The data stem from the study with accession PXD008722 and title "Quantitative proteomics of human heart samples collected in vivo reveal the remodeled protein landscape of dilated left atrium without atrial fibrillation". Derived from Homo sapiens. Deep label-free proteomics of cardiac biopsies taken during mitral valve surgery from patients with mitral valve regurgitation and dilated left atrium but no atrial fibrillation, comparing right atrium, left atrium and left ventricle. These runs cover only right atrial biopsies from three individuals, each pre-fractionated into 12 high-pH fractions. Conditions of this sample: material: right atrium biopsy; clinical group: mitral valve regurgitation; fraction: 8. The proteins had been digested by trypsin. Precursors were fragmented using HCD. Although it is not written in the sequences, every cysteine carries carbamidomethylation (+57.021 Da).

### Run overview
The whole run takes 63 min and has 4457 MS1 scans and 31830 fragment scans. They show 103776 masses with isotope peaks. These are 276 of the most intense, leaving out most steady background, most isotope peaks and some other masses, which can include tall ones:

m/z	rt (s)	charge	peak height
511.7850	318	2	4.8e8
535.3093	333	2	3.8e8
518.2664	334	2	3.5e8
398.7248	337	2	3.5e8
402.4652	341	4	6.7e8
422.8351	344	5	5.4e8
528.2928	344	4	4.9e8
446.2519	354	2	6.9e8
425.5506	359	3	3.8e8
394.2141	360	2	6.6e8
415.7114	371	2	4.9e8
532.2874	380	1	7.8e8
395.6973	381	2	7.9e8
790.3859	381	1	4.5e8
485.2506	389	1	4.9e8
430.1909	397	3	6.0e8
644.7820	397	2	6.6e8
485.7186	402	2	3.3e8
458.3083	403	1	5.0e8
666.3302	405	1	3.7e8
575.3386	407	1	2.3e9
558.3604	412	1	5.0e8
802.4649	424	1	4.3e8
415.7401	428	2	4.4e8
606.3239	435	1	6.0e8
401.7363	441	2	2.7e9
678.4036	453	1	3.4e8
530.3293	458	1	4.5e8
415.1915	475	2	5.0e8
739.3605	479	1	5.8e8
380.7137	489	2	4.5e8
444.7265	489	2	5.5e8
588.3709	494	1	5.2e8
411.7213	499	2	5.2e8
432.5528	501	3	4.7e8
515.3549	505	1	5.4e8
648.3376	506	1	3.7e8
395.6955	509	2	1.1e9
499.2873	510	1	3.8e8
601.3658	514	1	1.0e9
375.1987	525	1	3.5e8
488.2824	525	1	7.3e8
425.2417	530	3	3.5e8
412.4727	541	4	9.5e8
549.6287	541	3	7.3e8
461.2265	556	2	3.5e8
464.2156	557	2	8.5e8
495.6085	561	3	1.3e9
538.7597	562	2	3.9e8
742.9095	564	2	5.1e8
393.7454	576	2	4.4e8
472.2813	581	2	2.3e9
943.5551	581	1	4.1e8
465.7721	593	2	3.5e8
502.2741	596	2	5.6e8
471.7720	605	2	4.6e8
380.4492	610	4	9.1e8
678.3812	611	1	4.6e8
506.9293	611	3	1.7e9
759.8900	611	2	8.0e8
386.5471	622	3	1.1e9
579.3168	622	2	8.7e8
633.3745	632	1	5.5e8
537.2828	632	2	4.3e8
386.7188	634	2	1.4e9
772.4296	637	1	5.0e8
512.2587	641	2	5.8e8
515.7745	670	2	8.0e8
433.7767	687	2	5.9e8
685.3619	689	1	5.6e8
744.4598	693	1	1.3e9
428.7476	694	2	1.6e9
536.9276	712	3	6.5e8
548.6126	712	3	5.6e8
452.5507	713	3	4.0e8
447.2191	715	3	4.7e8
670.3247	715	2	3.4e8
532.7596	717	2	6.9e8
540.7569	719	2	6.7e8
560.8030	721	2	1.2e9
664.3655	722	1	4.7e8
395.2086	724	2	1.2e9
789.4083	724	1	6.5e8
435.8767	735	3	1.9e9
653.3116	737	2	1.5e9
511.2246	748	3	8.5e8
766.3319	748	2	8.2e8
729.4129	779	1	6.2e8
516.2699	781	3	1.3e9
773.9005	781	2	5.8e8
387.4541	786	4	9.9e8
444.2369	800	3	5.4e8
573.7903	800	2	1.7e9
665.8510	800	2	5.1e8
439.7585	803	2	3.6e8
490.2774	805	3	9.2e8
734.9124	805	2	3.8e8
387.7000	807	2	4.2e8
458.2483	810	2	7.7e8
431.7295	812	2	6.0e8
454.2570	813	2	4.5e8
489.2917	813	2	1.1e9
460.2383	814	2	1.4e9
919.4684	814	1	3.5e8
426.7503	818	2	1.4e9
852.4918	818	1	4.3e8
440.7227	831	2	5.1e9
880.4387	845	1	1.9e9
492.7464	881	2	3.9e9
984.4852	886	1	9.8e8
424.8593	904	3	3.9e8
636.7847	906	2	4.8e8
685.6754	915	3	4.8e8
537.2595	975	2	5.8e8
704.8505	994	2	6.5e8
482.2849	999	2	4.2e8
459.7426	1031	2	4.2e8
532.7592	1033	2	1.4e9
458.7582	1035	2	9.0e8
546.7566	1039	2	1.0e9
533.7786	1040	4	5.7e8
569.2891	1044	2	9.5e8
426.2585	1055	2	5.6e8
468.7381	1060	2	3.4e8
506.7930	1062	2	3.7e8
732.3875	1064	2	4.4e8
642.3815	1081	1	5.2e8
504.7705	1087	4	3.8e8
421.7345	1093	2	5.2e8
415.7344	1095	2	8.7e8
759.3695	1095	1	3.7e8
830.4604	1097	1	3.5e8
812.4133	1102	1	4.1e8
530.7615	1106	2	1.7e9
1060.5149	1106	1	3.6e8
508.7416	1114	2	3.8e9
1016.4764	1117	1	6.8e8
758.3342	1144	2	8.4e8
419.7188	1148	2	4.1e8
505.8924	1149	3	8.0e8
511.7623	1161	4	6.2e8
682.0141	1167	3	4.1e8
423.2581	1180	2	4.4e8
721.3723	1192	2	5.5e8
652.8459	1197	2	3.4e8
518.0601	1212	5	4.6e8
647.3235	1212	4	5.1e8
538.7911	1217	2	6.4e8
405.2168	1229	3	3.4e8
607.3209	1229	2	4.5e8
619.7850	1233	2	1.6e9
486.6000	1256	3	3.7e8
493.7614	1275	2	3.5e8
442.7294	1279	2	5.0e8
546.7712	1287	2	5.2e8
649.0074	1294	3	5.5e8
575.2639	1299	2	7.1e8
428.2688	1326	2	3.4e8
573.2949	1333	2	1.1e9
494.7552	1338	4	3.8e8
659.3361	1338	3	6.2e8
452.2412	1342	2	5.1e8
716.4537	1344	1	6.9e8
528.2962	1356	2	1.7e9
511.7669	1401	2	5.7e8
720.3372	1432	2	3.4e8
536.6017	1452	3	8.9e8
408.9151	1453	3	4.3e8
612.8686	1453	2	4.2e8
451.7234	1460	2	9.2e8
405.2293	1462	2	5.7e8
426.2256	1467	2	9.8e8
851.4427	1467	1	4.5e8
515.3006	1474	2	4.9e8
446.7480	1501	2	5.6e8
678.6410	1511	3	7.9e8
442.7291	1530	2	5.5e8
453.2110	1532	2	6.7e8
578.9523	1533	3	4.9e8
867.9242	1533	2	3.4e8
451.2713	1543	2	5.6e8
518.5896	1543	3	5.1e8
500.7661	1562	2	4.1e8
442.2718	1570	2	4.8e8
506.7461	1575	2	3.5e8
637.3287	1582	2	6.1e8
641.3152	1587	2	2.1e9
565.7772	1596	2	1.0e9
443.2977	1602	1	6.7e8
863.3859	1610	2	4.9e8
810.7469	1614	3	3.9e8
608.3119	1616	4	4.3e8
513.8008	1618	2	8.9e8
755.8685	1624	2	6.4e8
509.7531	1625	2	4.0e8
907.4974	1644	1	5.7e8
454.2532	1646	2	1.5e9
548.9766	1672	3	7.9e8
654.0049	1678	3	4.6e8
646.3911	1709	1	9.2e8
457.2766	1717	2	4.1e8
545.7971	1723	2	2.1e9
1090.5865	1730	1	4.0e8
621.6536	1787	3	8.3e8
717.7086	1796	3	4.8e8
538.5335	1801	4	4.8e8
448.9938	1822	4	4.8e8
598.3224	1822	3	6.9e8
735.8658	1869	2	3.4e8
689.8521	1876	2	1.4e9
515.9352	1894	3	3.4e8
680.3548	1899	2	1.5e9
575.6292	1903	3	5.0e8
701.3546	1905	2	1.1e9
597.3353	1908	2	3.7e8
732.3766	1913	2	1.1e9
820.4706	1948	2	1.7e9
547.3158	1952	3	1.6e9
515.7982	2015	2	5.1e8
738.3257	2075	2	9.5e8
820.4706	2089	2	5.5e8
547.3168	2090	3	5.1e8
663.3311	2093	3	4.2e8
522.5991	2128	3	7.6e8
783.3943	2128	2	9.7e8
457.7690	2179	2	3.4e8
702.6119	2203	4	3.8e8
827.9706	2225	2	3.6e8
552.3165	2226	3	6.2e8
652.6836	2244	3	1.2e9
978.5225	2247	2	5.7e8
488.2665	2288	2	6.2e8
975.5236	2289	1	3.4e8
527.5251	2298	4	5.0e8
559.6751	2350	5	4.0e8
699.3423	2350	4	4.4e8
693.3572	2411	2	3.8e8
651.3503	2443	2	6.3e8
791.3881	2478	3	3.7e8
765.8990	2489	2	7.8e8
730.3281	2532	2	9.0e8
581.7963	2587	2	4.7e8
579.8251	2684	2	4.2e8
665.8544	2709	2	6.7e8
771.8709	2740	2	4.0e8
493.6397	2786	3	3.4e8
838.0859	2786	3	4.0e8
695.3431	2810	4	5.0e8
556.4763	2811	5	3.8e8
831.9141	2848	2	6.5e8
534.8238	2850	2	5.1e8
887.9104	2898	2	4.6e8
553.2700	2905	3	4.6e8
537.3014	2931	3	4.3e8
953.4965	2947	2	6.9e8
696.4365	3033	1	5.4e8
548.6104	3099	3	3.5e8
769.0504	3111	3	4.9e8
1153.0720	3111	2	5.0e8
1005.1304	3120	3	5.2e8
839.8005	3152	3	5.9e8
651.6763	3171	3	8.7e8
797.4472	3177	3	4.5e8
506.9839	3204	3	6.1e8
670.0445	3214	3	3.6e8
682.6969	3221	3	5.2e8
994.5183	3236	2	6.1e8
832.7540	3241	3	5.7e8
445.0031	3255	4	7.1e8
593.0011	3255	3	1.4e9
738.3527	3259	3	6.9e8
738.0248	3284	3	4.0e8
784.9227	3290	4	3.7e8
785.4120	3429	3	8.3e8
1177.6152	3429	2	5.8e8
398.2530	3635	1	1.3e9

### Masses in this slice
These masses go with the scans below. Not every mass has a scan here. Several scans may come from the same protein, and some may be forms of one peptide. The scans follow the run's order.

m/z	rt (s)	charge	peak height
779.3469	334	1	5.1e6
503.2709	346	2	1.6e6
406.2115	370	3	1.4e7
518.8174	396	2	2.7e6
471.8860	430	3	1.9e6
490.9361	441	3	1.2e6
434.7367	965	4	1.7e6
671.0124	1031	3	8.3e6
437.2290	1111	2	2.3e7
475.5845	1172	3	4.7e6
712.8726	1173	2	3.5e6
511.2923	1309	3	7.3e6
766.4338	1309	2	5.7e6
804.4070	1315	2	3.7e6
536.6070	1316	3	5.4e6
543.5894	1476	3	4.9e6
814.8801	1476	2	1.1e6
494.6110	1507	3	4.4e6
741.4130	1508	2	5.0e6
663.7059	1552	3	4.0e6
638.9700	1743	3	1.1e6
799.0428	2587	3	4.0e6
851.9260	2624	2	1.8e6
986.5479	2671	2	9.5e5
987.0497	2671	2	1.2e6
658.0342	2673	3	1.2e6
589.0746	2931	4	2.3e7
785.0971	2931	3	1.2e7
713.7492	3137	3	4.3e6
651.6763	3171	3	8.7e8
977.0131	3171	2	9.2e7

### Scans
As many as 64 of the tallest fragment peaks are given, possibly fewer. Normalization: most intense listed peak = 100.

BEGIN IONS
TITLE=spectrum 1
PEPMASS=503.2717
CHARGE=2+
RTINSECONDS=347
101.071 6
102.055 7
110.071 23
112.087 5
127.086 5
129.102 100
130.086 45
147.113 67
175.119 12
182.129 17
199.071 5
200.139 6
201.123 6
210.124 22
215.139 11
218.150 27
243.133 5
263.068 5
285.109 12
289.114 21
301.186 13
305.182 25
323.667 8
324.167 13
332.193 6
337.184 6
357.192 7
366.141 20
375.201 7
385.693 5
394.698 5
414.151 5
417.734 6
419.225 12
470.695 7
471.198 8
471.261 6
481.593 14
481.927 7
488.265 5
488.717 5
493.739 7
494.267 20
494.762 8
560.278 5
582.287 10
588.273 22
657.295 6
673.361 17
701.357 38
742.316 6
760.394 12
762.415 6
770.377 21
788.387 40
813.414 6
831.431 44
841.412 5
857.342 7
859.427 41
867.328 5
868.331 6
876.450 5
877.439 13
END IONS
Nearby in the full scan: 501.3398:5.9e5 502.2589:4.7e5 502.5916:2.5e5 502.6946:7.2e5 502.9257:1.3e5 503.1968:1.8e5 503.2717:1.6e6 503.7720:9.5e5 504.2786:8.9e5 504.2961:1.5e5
Match: SGRESALSAK
Estimated probability: 0.90
Other candidates: none
Interpreted peaks: 102.055 [imm E]; 112.087 [imm R-NH3]; 129.102 [y1-H2O]; 130.086 [y1-NH3]; 147.113 [y1]; 200.139 [y2-H2O]; 201.123 [y2-NH3]; 218.150 [y2]; 305.182 [y3]; 385.693 [b8-H2O++]; 394.698 [b8++]; 494.267 [p-H2O++]; 560.278 [a6]; 588.273 [b6]; 673.361 [a7]; 701.357 [b7]; 760.394 [a8]; 770.377 [b8-H2O]; 788.387 [b8]; 831.431 [a9]; 841.412 [b9-H2O]; 859.427 [b9]

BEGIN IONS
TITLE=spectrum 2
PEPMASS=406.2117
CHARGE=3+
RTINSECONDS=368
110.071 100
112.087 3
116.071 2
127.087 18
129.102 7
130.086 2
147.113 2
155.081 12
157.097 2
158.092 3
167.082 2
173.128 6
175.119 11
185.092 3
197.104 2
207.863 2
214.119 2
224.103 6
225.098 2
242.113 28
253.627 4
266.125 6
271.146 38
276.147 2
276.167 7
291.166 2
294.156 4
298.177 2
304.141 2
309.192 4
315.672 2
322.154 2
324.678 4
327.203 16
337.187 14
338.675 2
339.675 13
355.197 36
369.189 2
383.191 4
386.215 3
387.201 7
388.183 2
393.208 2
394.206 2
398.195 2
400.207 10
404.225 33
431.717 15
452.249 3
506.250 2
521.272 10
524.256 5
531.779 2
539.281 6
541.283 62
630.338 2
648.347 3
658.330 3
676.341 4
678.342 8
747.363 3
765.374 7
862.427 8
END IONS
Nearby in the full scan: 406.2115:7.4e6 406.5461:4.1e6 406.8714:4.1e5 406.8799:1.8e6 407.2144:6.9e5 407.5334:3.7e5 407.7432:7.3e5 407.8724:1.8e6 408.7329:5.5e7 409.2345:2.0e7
Match: AP[Oxidation]GIPSGMETLK
Estimated probability: 0.60
Other candidates: none
Interpreted peaks: 129.102 [y1-H2O]; 130.086 [y1-NH3]; 147.113 [y1]; 157.097 [a2]; 167.082 [b2-H2O]; 185.092 [b2]; 214.119 [a3]; 224.103 [b3-H2O]; 242.113 [b3]; 298.177 [internal IPS]; 327.203 [a4]; 337.187 [b4-H2O]; 339.675 [y6++]; 355.197 [b4]; 383.191 [y7++]; 400.207 [p-H2O+++]; 431.717 [y8++]; 452.249 [b5]; 521.272 [b6-H2O]; 539.281 [b6]; 678.342 [y6]; 747.363 [y7-H2O]; 765.374 [y7]; 862.427 [y8]

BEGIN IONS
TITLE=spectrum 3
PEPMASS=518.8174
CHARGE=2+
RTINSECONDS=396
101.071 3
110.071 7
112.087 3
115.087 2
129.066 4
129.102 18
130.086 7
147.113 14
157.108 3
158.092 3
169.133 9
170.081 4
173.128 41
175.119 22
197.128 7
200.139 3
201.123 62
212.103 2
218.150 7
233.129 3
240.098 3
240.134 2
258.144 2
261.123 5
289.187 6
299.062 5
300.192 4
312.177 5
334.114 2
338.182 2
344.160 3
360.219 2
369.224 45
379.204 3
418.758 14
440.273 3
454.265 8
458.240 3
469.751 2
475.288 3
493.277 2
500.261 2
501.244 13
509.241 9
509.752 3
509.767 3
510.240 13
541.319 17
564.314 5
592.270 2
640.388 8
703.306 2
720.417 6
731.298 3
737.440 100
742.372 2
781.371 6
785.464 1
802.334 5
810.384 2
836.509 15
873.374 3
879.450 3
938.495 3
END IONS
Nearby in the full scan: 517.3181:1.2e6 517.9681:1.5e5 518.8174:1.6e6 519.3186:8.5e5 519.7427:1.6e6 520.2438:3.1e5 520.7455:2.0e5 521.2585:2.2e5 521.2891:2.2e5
Match: TVVPVTKHR
Estimated probability: 0.99
Other candidates: none
Interpreted peaks: 110.071 [imm H]; 112.087 [imm R-NH3]; 157.108 [y1-H2O]; 158.092 [y1-NH3]; 169.133 [internal VP-CO]; 173.128 [a2]; 175.119 [y1]; 197.128 [internal VP]; 201.123 [b2]; 300.192 [b3]; 312.177 [y2]; 360.219 [y6-H2O++]; 369.224 [y6++]; 418.758 [y7++]; 440.273 [y3]; 541.319 [y4]; 640.388 [y5]; 720.417 [y6-NH3]; 737.440 [y6]; 836.509 [y7]

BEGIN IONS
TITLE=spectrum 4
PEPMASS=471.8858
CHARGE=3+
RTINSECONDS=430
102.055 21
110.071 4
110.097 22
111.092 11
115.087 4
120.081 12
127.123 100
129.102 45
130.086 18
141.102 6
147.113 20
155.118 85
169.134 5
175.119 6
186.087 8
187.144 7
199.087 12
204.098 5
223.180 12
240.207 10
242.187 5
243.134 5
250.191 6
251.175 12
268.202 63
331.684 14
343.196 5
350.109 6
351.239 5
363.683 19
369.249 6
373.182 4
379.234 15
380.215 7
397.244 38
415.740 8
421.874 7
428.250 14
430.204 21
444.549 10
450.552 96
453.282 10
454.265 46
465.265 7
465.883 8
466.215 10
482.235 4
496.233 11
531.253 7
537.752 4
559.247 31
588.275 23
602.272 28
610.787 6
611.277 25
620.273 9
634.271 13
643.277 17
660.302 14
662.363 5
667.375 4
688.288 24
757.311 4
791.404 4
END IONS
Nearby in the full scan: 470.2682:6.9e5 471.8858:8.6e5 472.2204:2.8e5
Match: RESGEEFRM[Oxidation]EK
Estimated probability: 0.99
Other candidates: none
Interpreted peaks: 102.055 [imm E]; 120.081 [imm F]; 129.102 [y1-H2O]; 130.086 [y1-NH3]; 147.113 [y1]; 331.684 [y5-CH4SO++]; 363.683 [y5++]; 373.182 [b3]; 430.204 [b4]; 450.552 [p-CH4SO+++]; 465.883 [p-H2O+++]; 466.215 [p-NH3+++]; 496.233 [b8++]; 531.253 [a5]; 559.247 [b5]; 620.273 [y10-H2O++]; 634.271 [b10++]; 662.363 [y5-CH4SO]; 688.288 [b6]; 791.404 [y6-CH4SO]

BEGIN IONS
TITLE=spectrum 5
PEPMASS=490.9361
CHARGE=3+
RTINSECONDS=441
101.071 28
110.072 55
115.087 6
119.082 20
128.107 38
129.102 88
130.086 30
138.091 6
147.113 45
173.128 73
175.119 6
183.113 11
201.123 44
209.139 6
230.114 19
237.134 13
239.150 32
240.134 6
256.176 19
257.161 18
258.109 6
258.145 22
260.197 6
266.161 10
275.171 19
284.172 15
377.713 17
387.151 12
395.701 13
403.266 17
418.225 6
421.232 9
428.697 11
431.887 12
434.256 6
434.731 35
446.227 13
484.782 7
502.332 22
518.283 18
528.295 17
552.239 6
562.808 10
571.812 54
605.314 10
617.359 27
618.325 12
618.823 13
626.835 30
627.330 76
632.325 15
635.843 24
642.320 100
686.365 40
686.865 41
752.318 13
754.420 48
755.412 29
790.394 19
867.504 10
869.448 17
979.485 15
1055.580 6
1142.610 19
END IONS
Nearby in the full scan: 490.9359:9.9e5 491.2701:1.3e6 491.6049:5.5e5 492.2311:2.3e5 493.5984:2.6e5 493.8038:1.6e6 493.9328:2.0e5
Match: VTQSSTIHDVKQK
Estimated probability: 0.99
Other candidates: none
Interpreted peaks: 101.071 [imm Q]; 110.072 [imm H]; 129.102 [y1-H2O]; 130.086 [y1-NH3]; 138.091 [y2++]; 147.113 [y1]; 173.128 [a2]; 183.113 [b2-H2O]; 201.123 [b2]; 230.114 [internal TQ]; 257.161 [y2-H2O]; 258.145 [y2-NH3]; 275.171 [y2]; 377.713 [y6++]; 403.266 [y3]; 434.256 [y7++]; 484.782 [y8++]; 502.332 [y4]; 528.295 [y9++]; 562.808 [y10-H2O++]; 571.812 [y10++]; 617.359 [y5]; 626.835 [y11-H2O++]; 627.330 [y11-NH3++]; 635.843 [y11++]; 686.365 [y12++]; 686.865 [y12++ M+1]; 754.420 [y6]; 867.504 [y7]; 1055.580 [y9]; 1142.610 [y10]

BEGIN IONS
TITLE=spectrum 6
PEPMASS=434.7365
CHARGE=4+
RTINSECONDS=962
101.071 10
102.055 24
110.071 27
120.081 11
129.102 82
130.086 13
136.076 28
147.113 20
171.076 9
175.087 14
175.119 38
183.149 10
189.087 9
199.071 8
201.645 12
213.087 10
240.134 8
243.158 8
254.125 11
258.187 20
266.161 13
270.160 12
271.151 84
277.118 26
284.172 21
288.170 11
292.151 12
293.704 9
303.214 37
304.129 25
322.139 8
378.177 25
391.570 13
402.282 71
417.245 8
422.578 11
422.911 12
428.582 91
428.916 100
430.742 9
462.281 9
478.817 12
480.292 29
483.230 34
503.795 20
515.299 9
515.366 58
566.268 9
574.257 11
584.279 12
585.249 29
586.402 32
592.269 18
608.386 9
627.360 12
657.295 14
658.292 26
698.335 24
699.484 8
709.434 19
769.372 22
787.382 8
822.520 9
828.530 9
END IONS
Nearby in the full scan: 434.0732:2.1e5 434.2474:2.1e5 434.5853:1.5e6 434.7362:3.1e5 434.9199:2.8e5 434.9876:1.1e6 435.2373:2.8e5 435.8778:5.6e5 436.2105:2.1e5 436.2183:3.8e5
Match: RNPDTQW[Oxidation]ITKPVHK
Estimated probability: 0.75
Other candidates: none
Interpreted peaks: 101.071 [imm Q]; 110.071 [imm H]; 129.102 [y1-H2O]; 130.086 [y1-NH3]; 147.113 [y1]; 243.158 [a2]; 254.125 [b2-NH3]; 266.161 [y2-H2O]; 271.151 [b2]; 284.172 [y2]; 462.281 [y4-H2O]; 480.292 [y4]; 483.230 [b4]; 503.795 [y8-H2O++]; 566.268 [b5-H2O]; 584.279 [b5]; 608.386 [y5]; 709.434 [y6]; 822.520 [y7]

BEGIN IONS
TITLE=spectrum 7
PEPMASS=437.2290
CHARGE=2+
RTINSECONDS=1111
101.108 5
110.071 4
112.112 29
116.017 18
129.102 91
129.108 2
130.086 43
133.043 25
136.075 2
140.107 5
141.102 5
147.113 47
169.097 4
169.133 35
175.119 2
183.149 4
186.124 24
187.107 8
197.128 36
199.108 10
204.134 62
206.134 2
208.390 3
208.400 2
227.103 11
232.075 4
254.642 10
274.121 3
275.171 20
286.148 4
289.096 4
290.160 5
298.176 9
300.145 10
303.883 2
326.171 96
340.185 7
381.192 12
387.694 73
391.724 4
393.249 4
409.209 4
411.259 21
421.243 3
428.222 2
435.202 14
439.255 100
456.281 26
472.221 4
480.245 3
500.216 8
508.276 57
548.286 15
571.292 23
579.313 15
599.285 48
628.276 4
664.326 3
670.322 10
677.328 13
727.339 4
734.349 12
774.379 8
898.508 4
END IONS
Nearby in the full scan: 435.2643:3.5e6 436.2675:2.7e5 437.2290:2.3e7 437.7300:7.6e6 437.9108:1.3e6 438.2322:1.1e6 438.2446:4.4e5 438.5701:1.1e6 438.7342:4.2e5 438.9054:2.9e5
Match: CLEPVQK
Estimated probability: 0.75
Other candidates: none
Interpreted peaks: 101.108 [imm K]; 129.102 [y1-H2O]; 130.086 [y1-NH3]; 133.043 [a1]; 147.113 [y1]; 274.121 [b2]; 275.171 [y2]; 428.222 [p-H2O++]; 472.221 [a4]; 500.216 [b4]; 571.292 [a5]; 599.285 [b5]; 727.339 [b6]

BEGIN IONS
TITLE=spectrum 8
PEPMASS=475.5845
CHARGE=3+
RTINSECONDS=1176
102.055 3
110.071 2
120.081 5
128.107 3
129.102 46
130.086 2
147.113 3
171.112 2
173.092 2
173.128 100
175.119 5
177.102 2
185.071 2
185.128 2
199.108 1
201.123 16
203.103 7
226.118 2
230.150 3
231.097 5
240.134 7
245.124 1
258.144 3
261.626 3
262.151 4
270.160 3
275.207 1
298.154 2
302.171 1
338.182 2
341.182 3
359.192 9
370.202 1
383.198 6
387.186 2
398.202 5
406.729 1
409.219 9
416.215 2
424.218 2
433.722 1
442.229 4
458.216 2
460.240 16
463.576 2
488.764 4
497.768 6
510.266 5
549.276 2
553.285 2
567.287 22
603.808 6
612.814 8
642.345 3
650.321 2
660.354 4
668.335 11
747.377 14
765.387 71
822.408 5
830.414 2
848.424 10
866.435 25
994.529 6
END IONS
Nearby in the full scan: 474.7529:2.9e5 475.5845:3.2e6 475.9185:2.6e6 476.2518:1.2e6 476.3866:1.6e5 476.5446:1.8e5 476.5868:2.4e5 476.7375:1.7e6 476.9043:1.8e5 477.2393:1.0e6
Match: SLTEKTPTGTFSR
Estimated probability: 0.99
Other candidates: none
Interpreted peaks: 102.055 [imm E]; 120.081 [imm F]; 171.112 [internal TP-CO]; 173.128 [a2]; 175.119 [y1]; 199.108 [internal TP]; 201.123 [b2]; 203.103 [internal TE-CO]; 230.150 [internal KT]; 231.097 [internal TE]; 240.134 [internal EK-H2O]; 245.124 [y2-NH3]; 258.144 [internal EK]; 262.151 [y2]; 302.171 [b3]; 341.182 [internal TEK-H2O]; 359.192 [internal TEK]; 370.202 [b7-H2O++]; 383.198 [y7++]; 409.219 [y3]; 433.722 [y8++]; 460.240 [internal TEKT]; 488.764 [y9-H2O++]; 497.768 [y9++]; 510.266 [y4]; 549.276 [y5-H2O]; 553.285 [y10-H2O++]; 567.287 [y5]; 603.808 [y11-H2O++]; 612.814 [y11++]; 642.345 [b6-H2O]; 650.321 [y6-H2O]; 660.354 [b6]; 668.335 [y6]; 747.377 [y7-H2O]; 765.387 [y7]; 848.424 [y8-H2O]; 866.435 [y8]; 994.529 [y9]

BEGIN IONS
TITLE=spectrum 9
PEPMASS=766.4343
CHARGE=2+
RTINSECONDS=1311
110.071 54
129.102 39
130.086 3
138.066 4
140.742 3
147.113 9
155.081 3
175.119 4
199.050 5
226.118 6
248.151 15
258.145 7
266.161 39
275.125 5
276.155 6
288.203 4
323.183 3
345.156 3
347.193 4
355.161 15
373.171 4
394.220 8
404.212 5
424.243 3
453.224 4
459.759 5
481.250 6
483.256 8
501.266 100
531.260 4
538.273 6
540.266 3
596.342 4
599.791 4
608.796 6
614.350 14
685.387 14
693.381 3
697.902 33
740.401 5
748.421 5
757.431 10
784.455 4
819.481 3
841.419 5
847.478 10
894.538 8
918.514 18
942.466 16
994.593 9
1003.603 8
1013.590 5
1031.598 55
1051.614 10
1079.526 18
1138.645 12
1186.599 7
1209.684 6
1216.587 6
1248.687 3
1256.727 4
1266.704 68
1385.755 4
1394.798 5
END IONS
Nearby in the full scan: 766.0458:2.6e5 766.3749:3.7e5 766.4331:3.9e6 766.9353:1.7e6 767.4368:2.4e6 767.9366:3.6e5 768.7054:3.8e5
Match: HKGASGPLVALPGAEK
Estimated probability: 0.99
Other candidates: none
Interpreted peaks: 110.071 [imm H]; 129.102 [y1-H2O]; 130.086 [y1-NH3]; 147.113 [y1]; 155.081 [internal GP]; 226.118 [internal PGA]; 248.151 [b2-H2O]; 258.145 [y2-H2O]; 266.161 [b2]; 276.155 [y2]; 323.183 [b3]; 347.193 [y3]; 355.161 [internal PGAE]; 394.220 [b4]; 404.212 [y4]; 424.243 [b9++]; 459.759 [b10++]; 481.250 [b5]; 483.256 [y5-H2O]; 501.266 [y5]; 538.273 [b6]; 596.342 [y6-H2O]; 614.350 [y6]; 685.387 [y7]; 693.381 [b15++]; 697.902 [y15++]; 757.431 [p-H2O++]; 784.455 [y8]; 819.481 [a9]; 847.478 [b9]; 918.514 [b10]; 994.593 [y10]; 1003.603 [a11]; 1013.590 [b11-H2O]; 1031.598 [b11]; 1051.614 [y11]; 1138.645 [y12]; 1209.684 [y13]; 1248.687 [y14-H2O]; 1266.704 [y14]; 1385.755 [b15]; 1394.798 [y15]

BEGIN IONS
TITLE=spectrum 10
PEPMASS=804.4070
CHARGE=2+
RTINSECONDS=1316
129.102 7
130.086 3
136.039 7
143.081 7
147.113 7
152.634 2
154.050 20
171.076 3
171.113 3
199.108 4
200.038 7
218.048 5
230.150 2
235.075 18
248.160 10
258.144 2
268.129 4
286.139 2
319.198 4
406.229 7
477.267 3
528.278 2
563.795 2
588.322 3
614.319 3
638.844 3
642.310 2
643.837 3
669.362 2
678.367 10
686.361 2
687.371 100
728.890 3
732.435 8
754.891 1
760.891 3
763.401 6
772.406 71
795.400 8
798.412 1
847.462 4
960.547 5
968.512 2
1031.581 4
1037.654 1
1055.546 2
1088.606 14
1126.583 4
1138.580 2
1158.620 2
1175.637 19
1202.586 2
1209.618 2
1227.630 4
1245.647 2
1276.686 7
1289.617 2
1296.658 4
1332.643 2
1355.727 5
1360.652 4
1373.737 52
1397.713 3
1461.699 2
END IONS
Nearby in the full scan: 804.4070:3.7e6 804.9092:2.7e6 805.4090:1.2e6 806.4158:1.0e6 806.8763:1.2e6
Match: SM[Oxidation]PTSGALDRVASATK
Estimated probability: 0.99
Other candidates: none
Interpreted peaks: 129.102 [y1-H2O]; 130.086 [y1-NH3]; 147.113 [y1]; 171.076 [b2-CH4SO]; 171.113 [internal VA]; 199.108 [internal PT]; 230.150 [y2-H2O]; 235.075 [b2]; 248.160 [y2]; 258.144 [internal VAS]; 268.129 [b3-CH4SO]; 286.139 [internal PTS]; 319.198 [y3]; 406.229 [y4]; 477.267 [y5]; 588.322 [y12++]; 638.844 [y13++]; 678.367 [y14-H2O++]; 687.371 [y14++]; 728.890 [y15-CH4SO++]; 732.435 [y7]; 760.891 [y15++]; 772.406 [p-CH4SO++]; 795.400 [p-H2O++]; 847.462 [y8]; 960.547 [y9]; 1031.581 [y10]; 1088.606 [y11]; 1138.580 [b12-CH4SO]; 1158.620 [y12-NH3]; 1175.637 [y12]; 1202.586 [b12]; 1276.686 [y13]; 1289.617 [b13]; 1296.658 [b14-CH4SO]; 1355.727 [y14-H2O]; 1360.652 [b14]; 1373.737 [y14]; 1461.699 [b15]

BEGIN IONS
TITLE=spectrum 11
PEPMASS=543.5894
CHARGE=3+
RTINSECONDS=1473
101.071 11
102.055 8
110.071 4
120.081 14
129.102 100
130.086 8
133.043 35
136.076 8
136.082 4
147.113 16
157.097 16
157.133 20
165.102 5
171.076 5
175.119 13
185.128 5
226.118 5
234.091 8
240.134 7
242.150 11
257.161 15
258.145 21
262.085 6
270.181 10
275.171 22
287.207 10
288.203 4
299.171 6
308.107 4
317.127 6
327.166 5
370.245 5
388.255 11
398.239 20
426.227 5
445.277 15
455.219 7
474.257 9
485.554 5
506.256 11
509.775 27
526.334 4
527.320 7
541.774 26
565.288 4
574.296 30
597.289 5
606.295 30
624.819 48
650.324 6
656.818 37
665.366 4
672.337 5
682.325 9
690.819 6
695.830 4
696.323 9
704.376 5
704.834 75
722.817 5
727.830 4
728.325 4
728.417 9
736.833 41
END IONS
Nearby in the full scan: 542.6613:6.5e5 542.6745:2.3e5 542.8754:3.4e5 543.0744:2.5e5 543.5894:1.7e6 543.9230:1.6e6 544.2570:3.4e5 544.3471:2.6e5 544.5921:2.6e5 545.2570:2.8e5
Match: GVCTEAGM[Oxidation]YALRER
Estimated probability: 0.90
Other candidates: none
Interpreted peaks: 102.055 [imm E]; 129.102 [a2]; 133.043 [imm C(cam)]; 136.076 [imm Y]; 157.097 [b2]; 175.119 [y1]; 317.127 [b3]; 474.257 [y8-CH4SO++]; 506.256 [y8++]; 509.775 [y9-CH4SO++]; 541.774 [y9++]; 574.296 [y10-CH4SO++]; 597.289 [y10-H2O++]; 606.295 [y10++]; 624.819 [y11-CH4SO++]; 656.818 [y11++]; 704.834 [y12-CH4SO++]; 727.830 [b13++]; 728.325 [y12-NH3++]; 736.833 [y12++]

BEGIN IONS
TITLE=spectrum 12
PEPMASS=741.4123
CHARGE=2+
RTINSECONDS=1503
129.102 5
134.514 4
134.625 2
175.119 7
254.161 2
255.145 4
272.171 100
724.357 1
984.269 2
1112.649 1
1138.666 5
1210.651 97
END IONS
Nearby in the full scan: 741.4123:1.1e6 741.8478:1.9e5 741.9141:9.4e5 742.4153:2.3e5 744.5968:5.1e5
Match: ARQQVASLIGADPR
Estimated probability: 0.60
Other candidates: none
Interpreted peaks: 175.119 [y1]; 254.161 [y2-H2O]; 255.145 [y2-NH3]; 272.171 [y2]; 1210.651 [b12]

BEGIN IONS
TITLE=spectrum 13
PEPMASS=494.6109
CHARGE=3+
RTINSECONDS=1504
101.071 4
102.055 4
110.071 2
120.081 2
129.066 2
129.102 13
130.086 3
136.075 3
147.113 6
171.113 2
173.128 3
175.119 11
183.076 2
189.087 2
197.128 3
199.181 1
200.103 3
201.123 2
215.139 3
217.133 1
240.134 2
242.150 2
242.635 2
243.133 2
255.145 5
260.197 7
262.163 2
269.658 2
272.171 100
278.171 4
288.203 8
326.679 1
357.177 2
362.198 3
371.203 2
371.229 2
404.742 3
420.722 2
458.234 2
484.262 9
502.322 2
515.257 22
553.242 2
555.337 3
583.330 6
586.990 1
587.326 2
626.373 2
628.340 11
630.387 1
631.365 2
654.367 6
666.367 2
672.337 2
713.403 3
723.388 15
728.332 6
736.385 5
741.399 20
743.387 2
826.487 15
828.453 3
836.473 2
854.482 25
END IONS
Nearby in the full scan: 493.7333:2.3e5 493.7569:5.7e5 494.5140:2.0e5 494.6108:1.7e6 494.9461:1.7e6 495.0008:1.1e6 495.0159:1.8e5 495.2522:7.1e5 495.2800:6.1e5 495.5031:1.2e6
Match: ARQQVASLIGADPR
Estimated probability: 0.99
Other candidates: none
Interpreted peaks: 101.071 [imm Q]; 129.066 [internal GA]; 171.113 [internal VA]; 173.128 [internal SL-CO]; 175.119 [y1]; 201.123 [internal SL]; 242.150 [internal IGA]; 242.635 [b4++]; 255.145 [y2-NH3]; 272.171 [y2]; 357.177 [internal IGAD]; 362.198 [b7-H2O++]; 371.203 [b7++]; 371.229 [internal VASL]; 458.234 [y4]; 484.262 [b4]; 515.257 [y5]; 555.337 [a5]; 583.330 [b5]; 626.373 [a6]; 628.340 [y6]; 654.367 [b6]; 713.403 [a7]; 723.388 [b7-H2O]; 741.399 [b7]; 826.487 [a8]; 828.453 [y8]; 836.473 [b8-H2O]; 854.482 [b8]

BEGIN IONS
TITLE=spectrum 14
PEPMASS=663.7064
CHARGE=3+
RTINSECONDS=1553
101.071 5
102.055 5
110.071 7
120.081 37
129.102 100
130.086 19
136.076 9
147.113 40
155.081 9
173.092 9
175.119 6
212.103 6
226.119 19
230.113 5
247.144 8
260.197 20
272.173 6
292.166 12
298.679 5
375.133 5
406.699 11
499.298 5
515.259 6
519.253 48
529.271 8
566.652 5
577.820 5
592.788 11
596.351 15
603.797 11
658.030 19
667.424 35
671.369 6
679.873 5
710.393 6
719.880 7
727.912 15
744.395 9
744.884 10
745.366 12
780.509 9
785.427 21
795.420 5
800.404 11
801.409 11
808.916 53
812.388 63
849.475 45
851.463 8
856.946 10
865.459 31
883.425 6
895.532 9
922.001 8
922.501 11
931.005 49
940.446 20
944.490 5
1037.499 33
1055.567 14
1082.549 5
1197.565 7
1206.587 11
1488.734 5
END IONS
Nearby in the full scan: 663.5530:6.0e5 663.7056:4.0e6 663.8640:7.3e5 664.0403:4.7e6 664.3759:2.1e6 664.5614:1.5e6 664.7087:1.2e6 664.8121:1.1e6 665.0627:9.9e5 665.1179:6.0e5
Match: no reliable match

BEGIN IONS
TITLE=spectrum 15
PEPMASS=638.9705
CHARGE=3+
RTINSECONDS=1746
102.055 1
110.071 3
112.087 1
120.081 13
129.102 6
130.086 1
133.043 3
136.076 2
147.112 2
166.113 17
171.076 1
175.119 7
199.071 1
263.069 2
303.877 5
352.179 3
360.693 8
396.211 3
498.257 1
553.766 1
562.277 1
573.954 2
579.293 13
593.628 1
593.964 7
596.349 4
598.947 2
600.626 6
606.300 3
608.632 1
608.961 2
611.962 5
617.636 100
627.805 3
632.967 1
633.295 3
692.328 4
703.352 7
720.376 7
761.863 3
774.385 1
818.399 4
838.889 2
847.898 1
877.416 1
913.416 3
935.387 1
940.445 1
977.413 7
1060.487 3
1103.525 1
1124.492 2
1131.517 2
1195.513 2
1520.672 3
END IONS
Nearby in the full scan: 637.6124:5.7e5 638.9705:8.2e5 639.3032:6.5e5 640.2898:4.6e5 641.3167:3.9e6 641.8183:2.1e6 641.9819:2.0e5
Match: DM[Oxidation]IREVCGFAPYERR
Estimated probability: 0.99
Other candidates: none
Interpreted peaks: 102.055 [imm E]; 112.087 [imm R-NH3]; 120.081 [imm F]; 133.043 [imm C(cam)]; 136.076 [imm Y]; 166.113 [y2++]; 175.119 [y1]; 199.071 [b2-CH4SO]; 263.069 [b2]; 352.179 [y5-NH3++]; 360.693 [y5++]; 396.211 [y6++]; 498.257 [y8++]; 600.626 [y14+++]; 606.300 [y4-NH3]; 617.636 [p-CH4SO+++]; 627.805 [y10++]; 632.967 [p-H2O+++]; 633.295 [p-NH3+++]; 692.328 [y11++]; 703.352 [y5-NH3]; 720.376 [y5]; 761.863 [y12-NH3++]; 774.385 [y6-NH3]; 818.399 [y13-NH3++]; 913.416 [b8-CH4SO]; 977.413 [b8]; 1060.487 [b9-CH4SO]; 1124.492 [b9]; 1131.517 [b10-CH4SO]; 1195.513 [b10]; 1520.672 [b13-CH4SO]

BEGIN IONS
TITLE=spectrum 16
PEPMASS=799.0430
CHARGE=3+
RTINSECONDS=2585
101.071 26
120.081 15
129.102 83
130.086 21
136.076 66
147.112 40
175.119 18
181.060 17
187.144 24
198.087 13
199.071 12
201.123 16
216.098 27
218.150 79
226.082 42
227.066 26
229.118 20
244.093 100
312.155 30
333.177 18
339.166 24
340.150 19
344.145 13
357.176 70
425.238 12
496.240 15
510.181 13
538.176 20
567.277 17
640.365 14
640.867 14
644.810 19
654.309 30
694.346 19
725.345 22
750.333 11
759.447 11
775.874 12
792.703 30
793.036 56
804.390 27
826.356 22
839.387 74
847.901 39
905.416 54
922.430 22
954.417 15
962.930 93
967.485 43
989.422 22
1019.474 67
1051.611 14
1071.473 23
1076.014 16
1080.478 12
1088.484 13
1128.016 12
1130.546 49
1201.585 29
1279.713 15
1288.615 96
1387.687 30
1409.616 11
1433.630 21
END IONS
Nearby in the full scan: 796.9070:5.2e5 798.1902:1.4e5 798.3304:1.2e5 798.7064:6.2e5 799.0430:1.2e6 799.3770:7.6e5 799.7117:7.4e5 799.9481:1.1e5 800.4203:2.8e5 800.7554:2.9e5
Match: QDILDDSGYVSAYKNAGTYDAK with an M+1 precursor
Estimated probability: 0.99
Other candidates: none
Interpreted peaks: 101.071 [a1]; 129.102 [y1-H2O]; 130.086 [y1-NH3]; 136.076 [imm Y]; 147.112 [y1]; 201.123 [y2-NH3]; 216.098 [a2]; 218.150 [y2]; 226.082 [b2-H2O]; 227.066 [b2-NH3]; 229.118 [internal DI]; 244.093 [b2]; 333.177 [y3]; 339.166 [b3-H2O]; 340.150 [b3-NH3]; 344.145 [internal LDD]; 357.176 [b3]; 496.240 [y4]; 567.277 [b5-H2O]; 644.810 [y12++]; 654.309 [y6]; 694.346 [y13++]; 725.345 [y7]; 775.874 [y14++]; 792.703 [p-H2O+++]; 793.036 [p-NH3+++]; 804.390 [y15++]; 826.356 [b8-H2O]; 839.387 [y8]; 847.901 [y16++]; 905.416 [y17++]; 954.417 [y18-NH3++]; 962.930 [y18++]; 967.485 [y9]; 989.422 [b9-H2O]; 1019.474 [y19++]; 1076.014 [y20++]; 1080.478 [b20-NH3++]; 1088.484 [b10-H2O]; 1130.546 [y10]; 1201.585 [y11]; 1288.615 [y12]; 1387.687 [y13]; 1409.616 [b13-H2O]

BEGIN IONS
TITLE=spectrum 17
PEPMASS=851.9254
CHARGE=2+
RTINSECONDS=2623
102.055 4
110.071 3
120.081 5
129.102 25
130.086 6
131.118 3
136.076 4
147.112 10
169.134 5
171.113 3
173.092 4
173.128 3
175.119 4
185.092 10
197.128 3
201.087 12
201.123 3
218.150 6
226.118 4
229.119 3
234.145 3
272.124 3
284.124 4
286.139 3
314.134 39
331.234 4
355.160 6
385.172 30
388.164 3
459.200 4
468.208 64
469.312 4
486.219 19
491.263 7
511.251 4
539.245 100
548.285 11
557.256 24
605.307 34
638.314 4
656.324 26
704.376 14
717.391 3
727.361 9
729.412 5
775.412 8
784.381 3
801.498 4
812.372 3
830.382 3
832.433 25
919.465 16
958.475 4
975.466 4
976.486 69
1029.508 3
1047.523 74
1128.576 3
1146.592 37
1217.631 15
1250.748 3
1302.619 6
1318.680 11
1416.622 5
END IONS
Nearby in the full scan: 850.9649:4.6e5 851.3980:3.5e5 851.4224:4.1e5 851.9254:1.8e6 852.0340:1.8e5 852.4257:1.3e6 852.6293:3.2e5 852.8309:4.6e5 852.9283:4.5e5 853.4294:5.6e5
Match: [Acetyl]-AAEATAVAGSGAVGGCLAK
Estimated probability: 0.99
Other candidates: none
Interpreted peaks: 102.055 [imm E]; 129.102 [y1-H2O]; 130.086 [y1-NH3]; 147.112 [y1]; 171.113 [internal AV]; 173.092 [internal AT]; 185.092 [b2]; 201.087 [internal AE]; 201.123 [y2-NH3]; 218.150 [y2]; 272.124 [internal AEA]; 286.139 [a3]; 314.134 [b3]; 331.234 [y3]; 385.172 [b4]; 388.164 [internal GGCL]; 468.208 [b5-H2O]; 486.219 [b5]; 491.263 [y4]; 539.245 [b6-H2O]; 548.285 [y5]; 557.256 [b6]; 605.307 [y6]; 638.314 [b7-H2O]; 656.324 [b7]; 704.376 [y7]; 727.361 [b8]; 775.412 [y8]; 784.381 [b9]; 832.433 [y9]; 919.465 [y10]; 958.475 [y11-H2O]; 976.486 [y11]; 1029.508 [y12-H2O]; 1047.523 [y12]; 1128.576 [y13-H2O]; 1146.592 [y13]; 1217.631 [y14]; 1318.680 [y15]

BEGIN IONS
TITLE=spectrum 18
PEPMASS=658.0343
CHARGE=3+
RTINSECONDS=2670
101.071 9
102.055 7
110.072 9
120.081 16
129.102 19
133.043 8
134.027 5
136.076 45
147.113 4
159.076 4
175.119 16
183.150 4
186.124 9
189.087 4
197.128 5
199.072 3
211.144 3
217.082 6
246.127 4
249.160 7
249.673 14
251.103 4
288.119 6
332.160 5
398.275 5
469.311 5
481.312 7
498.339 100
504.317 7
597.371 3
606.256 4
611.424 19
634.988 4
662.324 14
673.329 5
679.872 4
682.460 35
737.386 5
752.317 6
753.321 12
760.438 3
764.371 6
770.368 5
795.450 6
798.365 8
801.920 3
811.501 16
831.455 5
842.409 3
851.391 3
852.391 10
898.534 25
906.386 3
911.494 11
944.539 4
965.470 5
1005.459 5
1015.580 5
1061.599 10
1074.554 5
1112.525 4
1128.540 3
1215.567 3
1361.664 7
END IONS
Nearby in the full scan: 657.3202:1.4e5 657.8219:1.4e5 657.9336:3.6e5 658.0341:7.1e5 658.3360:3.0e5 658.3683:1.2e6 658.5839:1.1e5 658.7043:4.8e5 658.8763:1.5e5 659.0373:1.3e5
Match: GKVLAQQGEYSEAIPILR
Estimated probability: 0.99
Other candidates: none
Interpreted peaks: 101.071 [imm Q]; 102.055 [imm E]; 136.076 [imm Y]; 175.119 [y1]; 183.150 [internal IP-CO]; 186.124 [b2]; 189.087 [internal SE-CO]; 199.072 [internal SE-H2O]; 211.144 [internal IP]; 217.082 [internal SE]; 249.673 [y4++]; 251.103 [internal YS]; 288.119 [internal SEA]; 398.275 [b4]; 469.311 [b5]; 481.312 [y4-NH3]; 498.339 [y4]; 597.371 [b6]; 611.424 [y5]; 682.460 [y6]; 811.501 [y7]; 898.534 [y8]; 911.494 [b9]; 1061.599 [y9]; 1074.554 [b10]; 1361.664 [b13]

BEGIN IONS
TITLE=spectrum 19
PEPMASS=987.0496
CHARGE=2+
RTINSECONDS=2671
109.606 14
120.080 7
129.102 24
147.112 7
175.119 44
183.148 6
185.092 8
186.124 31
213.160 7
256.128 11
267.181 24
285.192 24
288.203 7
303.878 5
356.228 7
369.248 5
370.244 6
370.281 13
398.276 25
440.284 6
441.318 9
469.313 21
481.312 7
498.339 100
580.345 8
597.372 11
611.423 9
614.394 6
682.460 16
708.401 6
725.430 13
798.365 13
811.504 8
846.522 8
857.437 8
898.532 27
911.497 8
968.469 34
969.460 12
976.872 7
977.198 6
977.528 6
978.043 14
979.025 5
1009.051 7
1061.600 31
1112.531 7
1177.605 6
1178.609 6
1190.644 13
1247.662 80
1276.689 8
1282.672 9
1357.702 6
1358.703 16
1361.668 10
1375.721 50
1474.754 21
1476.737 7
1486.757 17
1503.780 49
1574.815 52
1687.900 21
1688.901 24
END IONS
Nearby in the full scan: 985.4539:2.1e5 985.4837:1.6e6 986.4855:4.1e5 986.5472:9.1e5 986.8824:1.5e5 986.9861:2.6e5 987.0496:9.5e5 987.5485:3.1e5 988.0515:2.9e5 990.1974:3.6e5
Match: GKVLAQQGEYSEAIPILR with an M+1 precursor
Estimated probability: 0.99
Other candidates: none
Interpreted peaks: 175.119 [y1]; 186.124 [b2]; 213.160 [internal VL]; 267.181 [b3-H2O]; 285.192 [b3]; 288.203 [y2]; 370.281 [a4]; 398.276 [b4]; 441.318 [a5]; 469.313 [b5]; 481.312 [y4-NH3]; 498.339 [y4]; 580.345 [b6-NH3]; 597.372 [b6]; 611.423 [y5]; 682.460 [y6]; 708.401 [b7-NH3]; 725.430 [b7]; 811.504 [y7]; 898.532 [y8]; 911.497 [b9]; 1061.600 [y9]; 1190.644 [y10]; 1247.662 [y11]; 1357.702 [y12-H2O]; 1358.703 [y12-NH3]; 1361.668 [b13]; 1375.721 [y12]; 1474.754 [b14]; 1486.757 [y13-NH3]; 1503.780 [y13]; 1574.815 [y14]; 1687.900 [y15]; 1688.901 [y15 M+1]

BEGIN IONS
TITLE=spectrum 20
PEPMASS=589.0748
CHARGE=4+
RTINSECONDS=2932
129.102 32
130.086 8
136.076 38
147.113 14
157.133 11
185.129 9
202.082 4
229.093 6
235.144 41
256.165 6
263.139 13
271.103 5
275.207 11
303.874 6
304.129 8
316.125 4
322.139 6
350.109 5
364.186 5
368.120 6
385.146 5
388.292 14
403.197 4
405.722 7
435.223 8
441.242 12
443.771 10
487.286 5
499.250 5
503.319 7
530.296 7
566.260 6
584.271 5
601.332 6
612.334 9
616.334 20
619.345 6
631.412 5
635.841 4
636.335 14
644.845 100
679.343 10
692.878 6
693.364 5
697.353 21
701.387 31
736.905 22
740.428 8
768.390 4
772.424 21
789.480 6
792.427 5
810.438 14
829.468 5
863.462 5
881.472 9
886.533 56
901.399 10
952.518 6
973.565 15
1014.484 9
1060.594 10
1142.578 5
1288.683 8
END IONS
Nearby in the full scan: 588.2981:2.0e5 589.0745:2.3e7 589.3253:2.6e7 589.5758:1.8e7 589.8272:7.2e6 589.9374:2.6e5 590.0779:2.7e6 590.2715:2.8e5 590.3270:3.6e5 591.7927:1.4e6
Match: YVASYLLAALGGNSSPSAKDIKK
Estimated probability: 0.99
Other candidates: none
Interpreted peaks: 129.102 [y1-H2O]; 130.086 [y1-NH3]; 136.076 [imm Y]; 147.113 [y1]; 157.133 [internal LA-CO]; 185.129 [internal LA]; 202.082 [internal NS]; 229.093 [internal GGN]; 235.144 [a2]; 256.165 [internal LAA]; 263.139 [b2]; 275.207 [y2]; 304.129 [internal ASY-H2O]; 316.125 [internal GGNS]; 322.139 [internal ASY]; 364.186 [internal SYL]; 388.292 [y3]; 403.197 [b4-H2O]; 435.223 [internal ASYL]; 443.771 [y8++]; 487.286 [y9++]; 499.250 [internal PSAKD]; 503.319 [y4]; 566.260 [b5-H2O]; 584.271 [b5]; 612.334 [internal PSAKDI]; 616.334 [y12++]; 631.412 [y5]; 635.841 [y13-H2O++]; 636.335 [y13-NH3++]; 644.845 [y13++]; 679.343 [b6-H2O]; 692.878 [y14-NH3++]; 697.353 [b6]; 701.387 [y14++]; 736.905 [y15++]; 772.424 [y16++]; 789.480 [y7]; 792.427 [b7-H2O]; 810.438 [b7]; 863.462 [b8-H2O]; 881.472 [b8]; 886.533 [y8]; 952.518 [b9]; 973.565 [y9]; 1060.594 [y10]; 1288.683 [y13]

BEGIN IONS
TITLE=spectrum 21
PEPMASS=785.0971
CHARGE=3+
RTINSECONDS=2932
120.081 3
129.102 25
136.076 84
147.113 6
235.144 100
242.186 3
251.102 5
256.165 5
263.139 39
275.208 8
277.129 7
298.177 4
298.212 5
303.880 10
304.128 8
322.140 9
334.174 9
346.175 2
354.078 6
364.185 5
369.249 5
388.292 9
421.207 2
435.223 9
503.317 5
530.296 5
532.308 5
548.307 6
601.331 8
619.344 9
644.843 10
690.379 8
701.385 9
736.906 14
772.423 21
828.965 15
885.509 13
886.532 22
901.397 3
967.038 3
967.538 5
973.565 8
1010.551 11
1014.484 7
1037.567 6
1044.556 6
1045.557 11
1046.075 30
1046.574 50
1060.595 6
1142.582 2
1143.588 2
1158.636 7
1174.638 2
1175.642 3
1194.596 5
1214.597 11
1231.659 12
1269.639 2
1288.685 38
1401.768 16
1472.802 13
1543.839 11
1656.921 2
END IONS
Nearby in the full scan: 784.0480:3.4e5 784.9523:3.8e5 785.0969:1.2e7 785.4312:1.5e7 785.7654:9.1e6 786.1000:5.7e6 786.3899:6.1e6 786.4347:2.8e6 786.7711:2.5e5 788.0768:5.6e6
Same neutral mass as scan 20, in a different charge state and at about the same time. Shared peaks include that scan's y8, y9, y10, y13, y13++, y14++, y15++ and y16++.
Match: YVASYLLAALGGNSSPSAKDIKK
Estimated probability: 0.99
Other candidates: none
Interpreted peaks: 129.102 [y1-H2O]; 136.076 [imm Y]; 147.113 [y1]; 235.144 [a2]; 242.186 [internal IK]; 251.102 [internal SY]; 256.165 [internal LAA]; 263.139 [b2]; 275.208 [y2]; 298.212 [internal LLA]; 304.128 [internal ASY-H2O]; 322.140 [internal ASY]; 334.174 [b3]; 346.175 [internal SYL-H2O]; 364.185 [internal SYL]; 369.249 [internal LLAA]; 388.292 [y3]; 421.207 [b4]; 435.223 [internal ASYL]; 503.317 [y4]; 644.843 [y13++]; 701.385 [y14++]; 736.906 [y15++]; 772.423 [y16++]; 828.965 [y17++]; 885.509 [y18++]; 886.532 [y8]; 967.038 [y19++]; 967.538 [y19++ M+1]; 973.565 [y9]; 1010.551 [y20++]; 1037.567 [y21-NH3++]; 1046.075 [y21++]; 1046.574 [y21++ M+1]; 1060.595 [y10]; 1174.638 [y11]; 1175.642 [y11 M+1]; 1231.659 [y12]; 1288.685 [y13]; 1401.768 [y14]; 1472.802 [y15]; 1543.839 [y16]; 1656.921 [y17]

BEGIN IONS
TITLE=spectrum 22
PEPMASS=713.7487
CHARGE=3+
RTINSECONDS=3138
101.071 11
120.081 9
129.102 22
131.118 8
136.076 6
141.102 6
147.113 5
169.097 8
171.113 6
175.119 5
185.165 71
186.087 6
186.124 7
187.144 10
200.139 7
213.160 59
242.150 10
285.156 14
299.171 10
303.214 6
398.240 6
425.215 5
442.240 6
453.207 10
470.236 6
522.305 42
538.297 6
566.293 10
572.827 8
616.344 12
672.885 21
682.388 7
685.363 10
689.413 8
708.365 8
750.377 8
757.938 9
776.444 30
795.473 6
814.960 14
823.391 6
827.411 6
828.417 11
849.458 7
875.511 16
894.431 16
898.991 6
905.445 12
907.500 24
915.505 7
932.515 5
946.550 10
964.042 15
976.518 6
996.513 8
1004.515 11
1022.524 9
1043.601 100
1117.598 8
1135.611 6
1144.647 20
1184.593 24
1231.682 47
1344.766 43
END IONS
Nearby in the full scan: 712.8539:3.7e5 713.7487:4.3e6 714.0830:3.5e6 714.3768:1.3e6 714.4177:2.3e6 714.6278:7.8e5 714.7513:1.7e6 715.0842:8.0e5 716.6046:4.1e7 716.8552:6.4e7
Match: LVIGQNGILSTPAVSCIIRK
Estimated probability: 0.99
Other candidates: none
Interpreted peaks: 101.071 [imm Q]; 129.102 [y1-H2O]; 141.102 [internal PA-CO]; 147.113 [y1]; 169.097 [internal PA]; 171.113 [internal IG]; 185.165 [a2]; 186.087 [internal GQ]; 200.139 [y3-NH3++]; 213.160 [b2]; 285.156 [internal NGI]; 299.171 [internal IGQ]; 303.214 [y2]; 398.240 [internal VIGQ]; 522.305 [y9++]; 572.827 [y10++]; 616.344 [y11++]; 672.885 [y12++]; 682.388 [b7]; 689.413 [y5]; 757.938 [y14++]; 776.444 [y6]; 795.473 [b8]; 814.960 [y15++]; 875.511 [y7]; 898.991 [y17-NH3++]; 907.500 [y17++]; 946.550 [y8]; 964.042 [y18++]; 1043.601 [y9]; 1144.647 [y10]; 1231.682 [y11]; 1344.766 [y12]

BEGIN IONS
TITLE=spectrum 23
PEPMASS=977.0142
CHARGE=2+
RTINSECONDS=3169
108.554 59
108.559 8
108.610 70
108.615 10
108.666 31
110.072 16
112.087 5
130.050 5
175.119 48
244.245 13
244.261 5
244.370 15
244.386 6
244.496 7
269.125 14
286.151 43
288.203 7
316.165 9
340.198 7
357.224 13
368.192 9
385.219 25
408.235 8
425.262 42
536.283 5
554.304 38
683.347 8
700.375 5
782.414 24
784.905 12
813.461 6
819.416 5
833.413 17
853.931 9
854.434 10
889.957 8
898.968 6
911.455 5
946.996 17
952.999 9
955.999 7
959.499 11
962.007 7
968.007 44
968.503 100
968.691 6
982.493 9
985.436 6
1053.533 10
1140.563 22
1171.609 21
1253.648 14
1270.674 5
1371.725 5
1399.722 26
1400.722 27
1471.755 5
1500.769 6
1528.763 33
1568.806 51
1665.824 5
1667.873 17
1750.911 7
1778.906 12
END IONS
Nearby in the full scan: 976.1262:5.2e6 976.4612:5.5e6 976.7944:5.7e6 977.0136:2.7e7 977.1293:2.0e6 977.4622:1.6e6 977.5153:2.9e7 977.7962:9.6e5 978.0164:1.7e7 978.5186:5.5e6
Match: [Acetyl]-SRVPAFLSAAEVEEHLR
Estimated probability: 0.99
Other candidates: none
Interpreted peaks: 110.072 [imm H]; 112.087 [imm R-NH3]; 130.050 [b1]; 175.119 [y1]; 269.125 [b2-NH3]; 286.151 [b2]; 288.203 [y2]; 316.165 [internal PAF]; 357.224 [a3]; 368.192 [b3-NH3]; 385.219 [b3]; 408.235 [y3-NH3]; 425.262 [y3]; 536.283 [b5-NH3]; 554.304 [y4]; 683.347 [y5]; 700.375 [b6]; 782.414 [y6]; 784.905 [y14++]; 813.461 [b7]; 833.413 [b15++]; 889.957 [b16++]; 911.455 [y7]; 968.007 [p-H2O++]; 968.503 [p-NH3++]; 982.493 [y8]; 1053.533 [y9]; 1140.563 [y10]; 1171.609 [b11]; 1253.648 [y11]; 1270.674 [b12]; 1371.725 [a13]; 1399.722 [b13]; 1400.722 [y12]; 1471.755 [y13]; 1500.769 [a14]; 1528.763 [b14]; 1568.806 [y14]; 1665.824 [b15]; 1667.873 [y15]; 1750.911 [a16]; 1778.906 [b16]

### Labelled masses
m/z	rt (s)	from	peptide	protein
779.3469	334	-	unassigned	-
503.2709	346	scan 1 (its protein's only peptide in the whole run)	SGRESALSAK	VWA1 (rests on one peptide)
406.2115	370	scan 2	AP[Oxidation]GIPSGMETLK (uncertain)	SULT1A1, if the peptide is right
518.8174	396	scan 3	TVVPVTKHR	CRYM
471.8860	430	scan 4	RESGEEFRM[Oxidation]EK	LRPAP1
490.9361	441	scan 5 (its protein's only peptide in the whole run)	VTQSSTIHDVKQK	TECRL (rests on one peptide)
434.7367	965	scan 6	RNPDTQW[Oxidation]ITKPVHK (uncertain)	RPL15, if the peptide is right
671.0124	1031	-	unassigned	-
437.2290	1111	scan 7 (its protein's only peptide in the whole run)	CLEPVQK (uncertain)	ZNF616, if the peptide is right (rests on one peptide)
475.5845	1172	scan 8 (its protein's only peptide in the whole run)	SLTEKTPTGTFSR	LMOD2 (rests on one peptide)
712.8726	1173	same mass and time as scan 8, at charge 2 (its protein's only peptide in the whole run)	SLTEKTPTGTFSR	LMOD2 (rests on one peptide)
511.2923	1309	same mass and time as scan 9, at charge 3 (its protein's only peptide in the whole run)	HKGASGPLVALPGAEK	SYNPO2 (rests on one peptide)
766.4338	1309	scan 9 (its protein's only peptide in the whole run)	HKGASGPLVALPGAEK	SYNPO2 (rests on one peptide)
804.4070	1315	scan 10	SM[Oxidation]PTSGALDRVASATK	PGM1
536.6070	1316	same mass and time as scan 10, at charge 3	SM[Oxidation]PTSGALDRVASATK	PGM1
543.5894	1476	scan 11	GVCTEAGM[Oxidation]YALRER	PSMC5
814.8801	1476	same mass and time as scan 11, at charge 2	GVCTEAGM[Oxidation]YALRER	PSMC5
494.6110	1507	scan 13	ARQQVASLIGADPR	NFS1
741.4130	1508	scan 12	ARQQVASLIGADPR (uncertain)	NFS1, if the peptide is right
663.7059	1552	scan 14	unassigned	-
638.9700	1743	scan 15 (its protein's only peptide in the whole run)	DM[Oxidation]IREVCGFAPYERR	RPL36 (rests on one peptide)
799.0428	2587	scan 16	QDILDDSGYVSAYKNAGTYDAK with an M+1 precursor	TPPP3
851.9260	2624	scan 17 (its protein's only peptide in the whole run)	[Acetyl]-AAEATAVAGSGAVGGCLAK	CHKB (rests on one peptide)
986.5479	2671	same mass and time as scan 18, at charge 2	GKVLAQQGEYSEAIPILR	FKBP8
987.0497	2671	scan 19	GKVLAQQGEYSEAIPILR with an M+1 precursor	FKBP8
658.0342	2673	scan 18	GKVLAQQGEYSEAIPILR	FKBP8
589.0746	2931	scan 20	YVASYLLAALGGNSSPSAKDIKK	RPLP2
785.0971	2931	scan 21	YVASYLLAALGGNSSPSAKDIKK	RPLP2
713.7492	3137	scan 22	LVIGQNGILSTPAVSCIIRK	PGM1
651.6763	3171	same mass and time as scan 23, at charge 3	[Acetyl]-SRVPAFLSAAEVEEHLR	CRYM
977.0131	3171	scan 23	[Acetyl]-SRVPAFLSAAEVEEHLR	CRYM

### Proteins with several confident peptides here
- Scans 3 and 23: 2 peptides of Ketimine reductase mu-crystallin (CRYM, Q14894). These scans cover residues 2-18 and 48-56 of its 314 residues.
- Scans 10 and 22: 2 peptides of Phosphoglucomutase-1 (PGM1, P36871). These scans cover residues 86-105 and 334-349 of its 562 residues.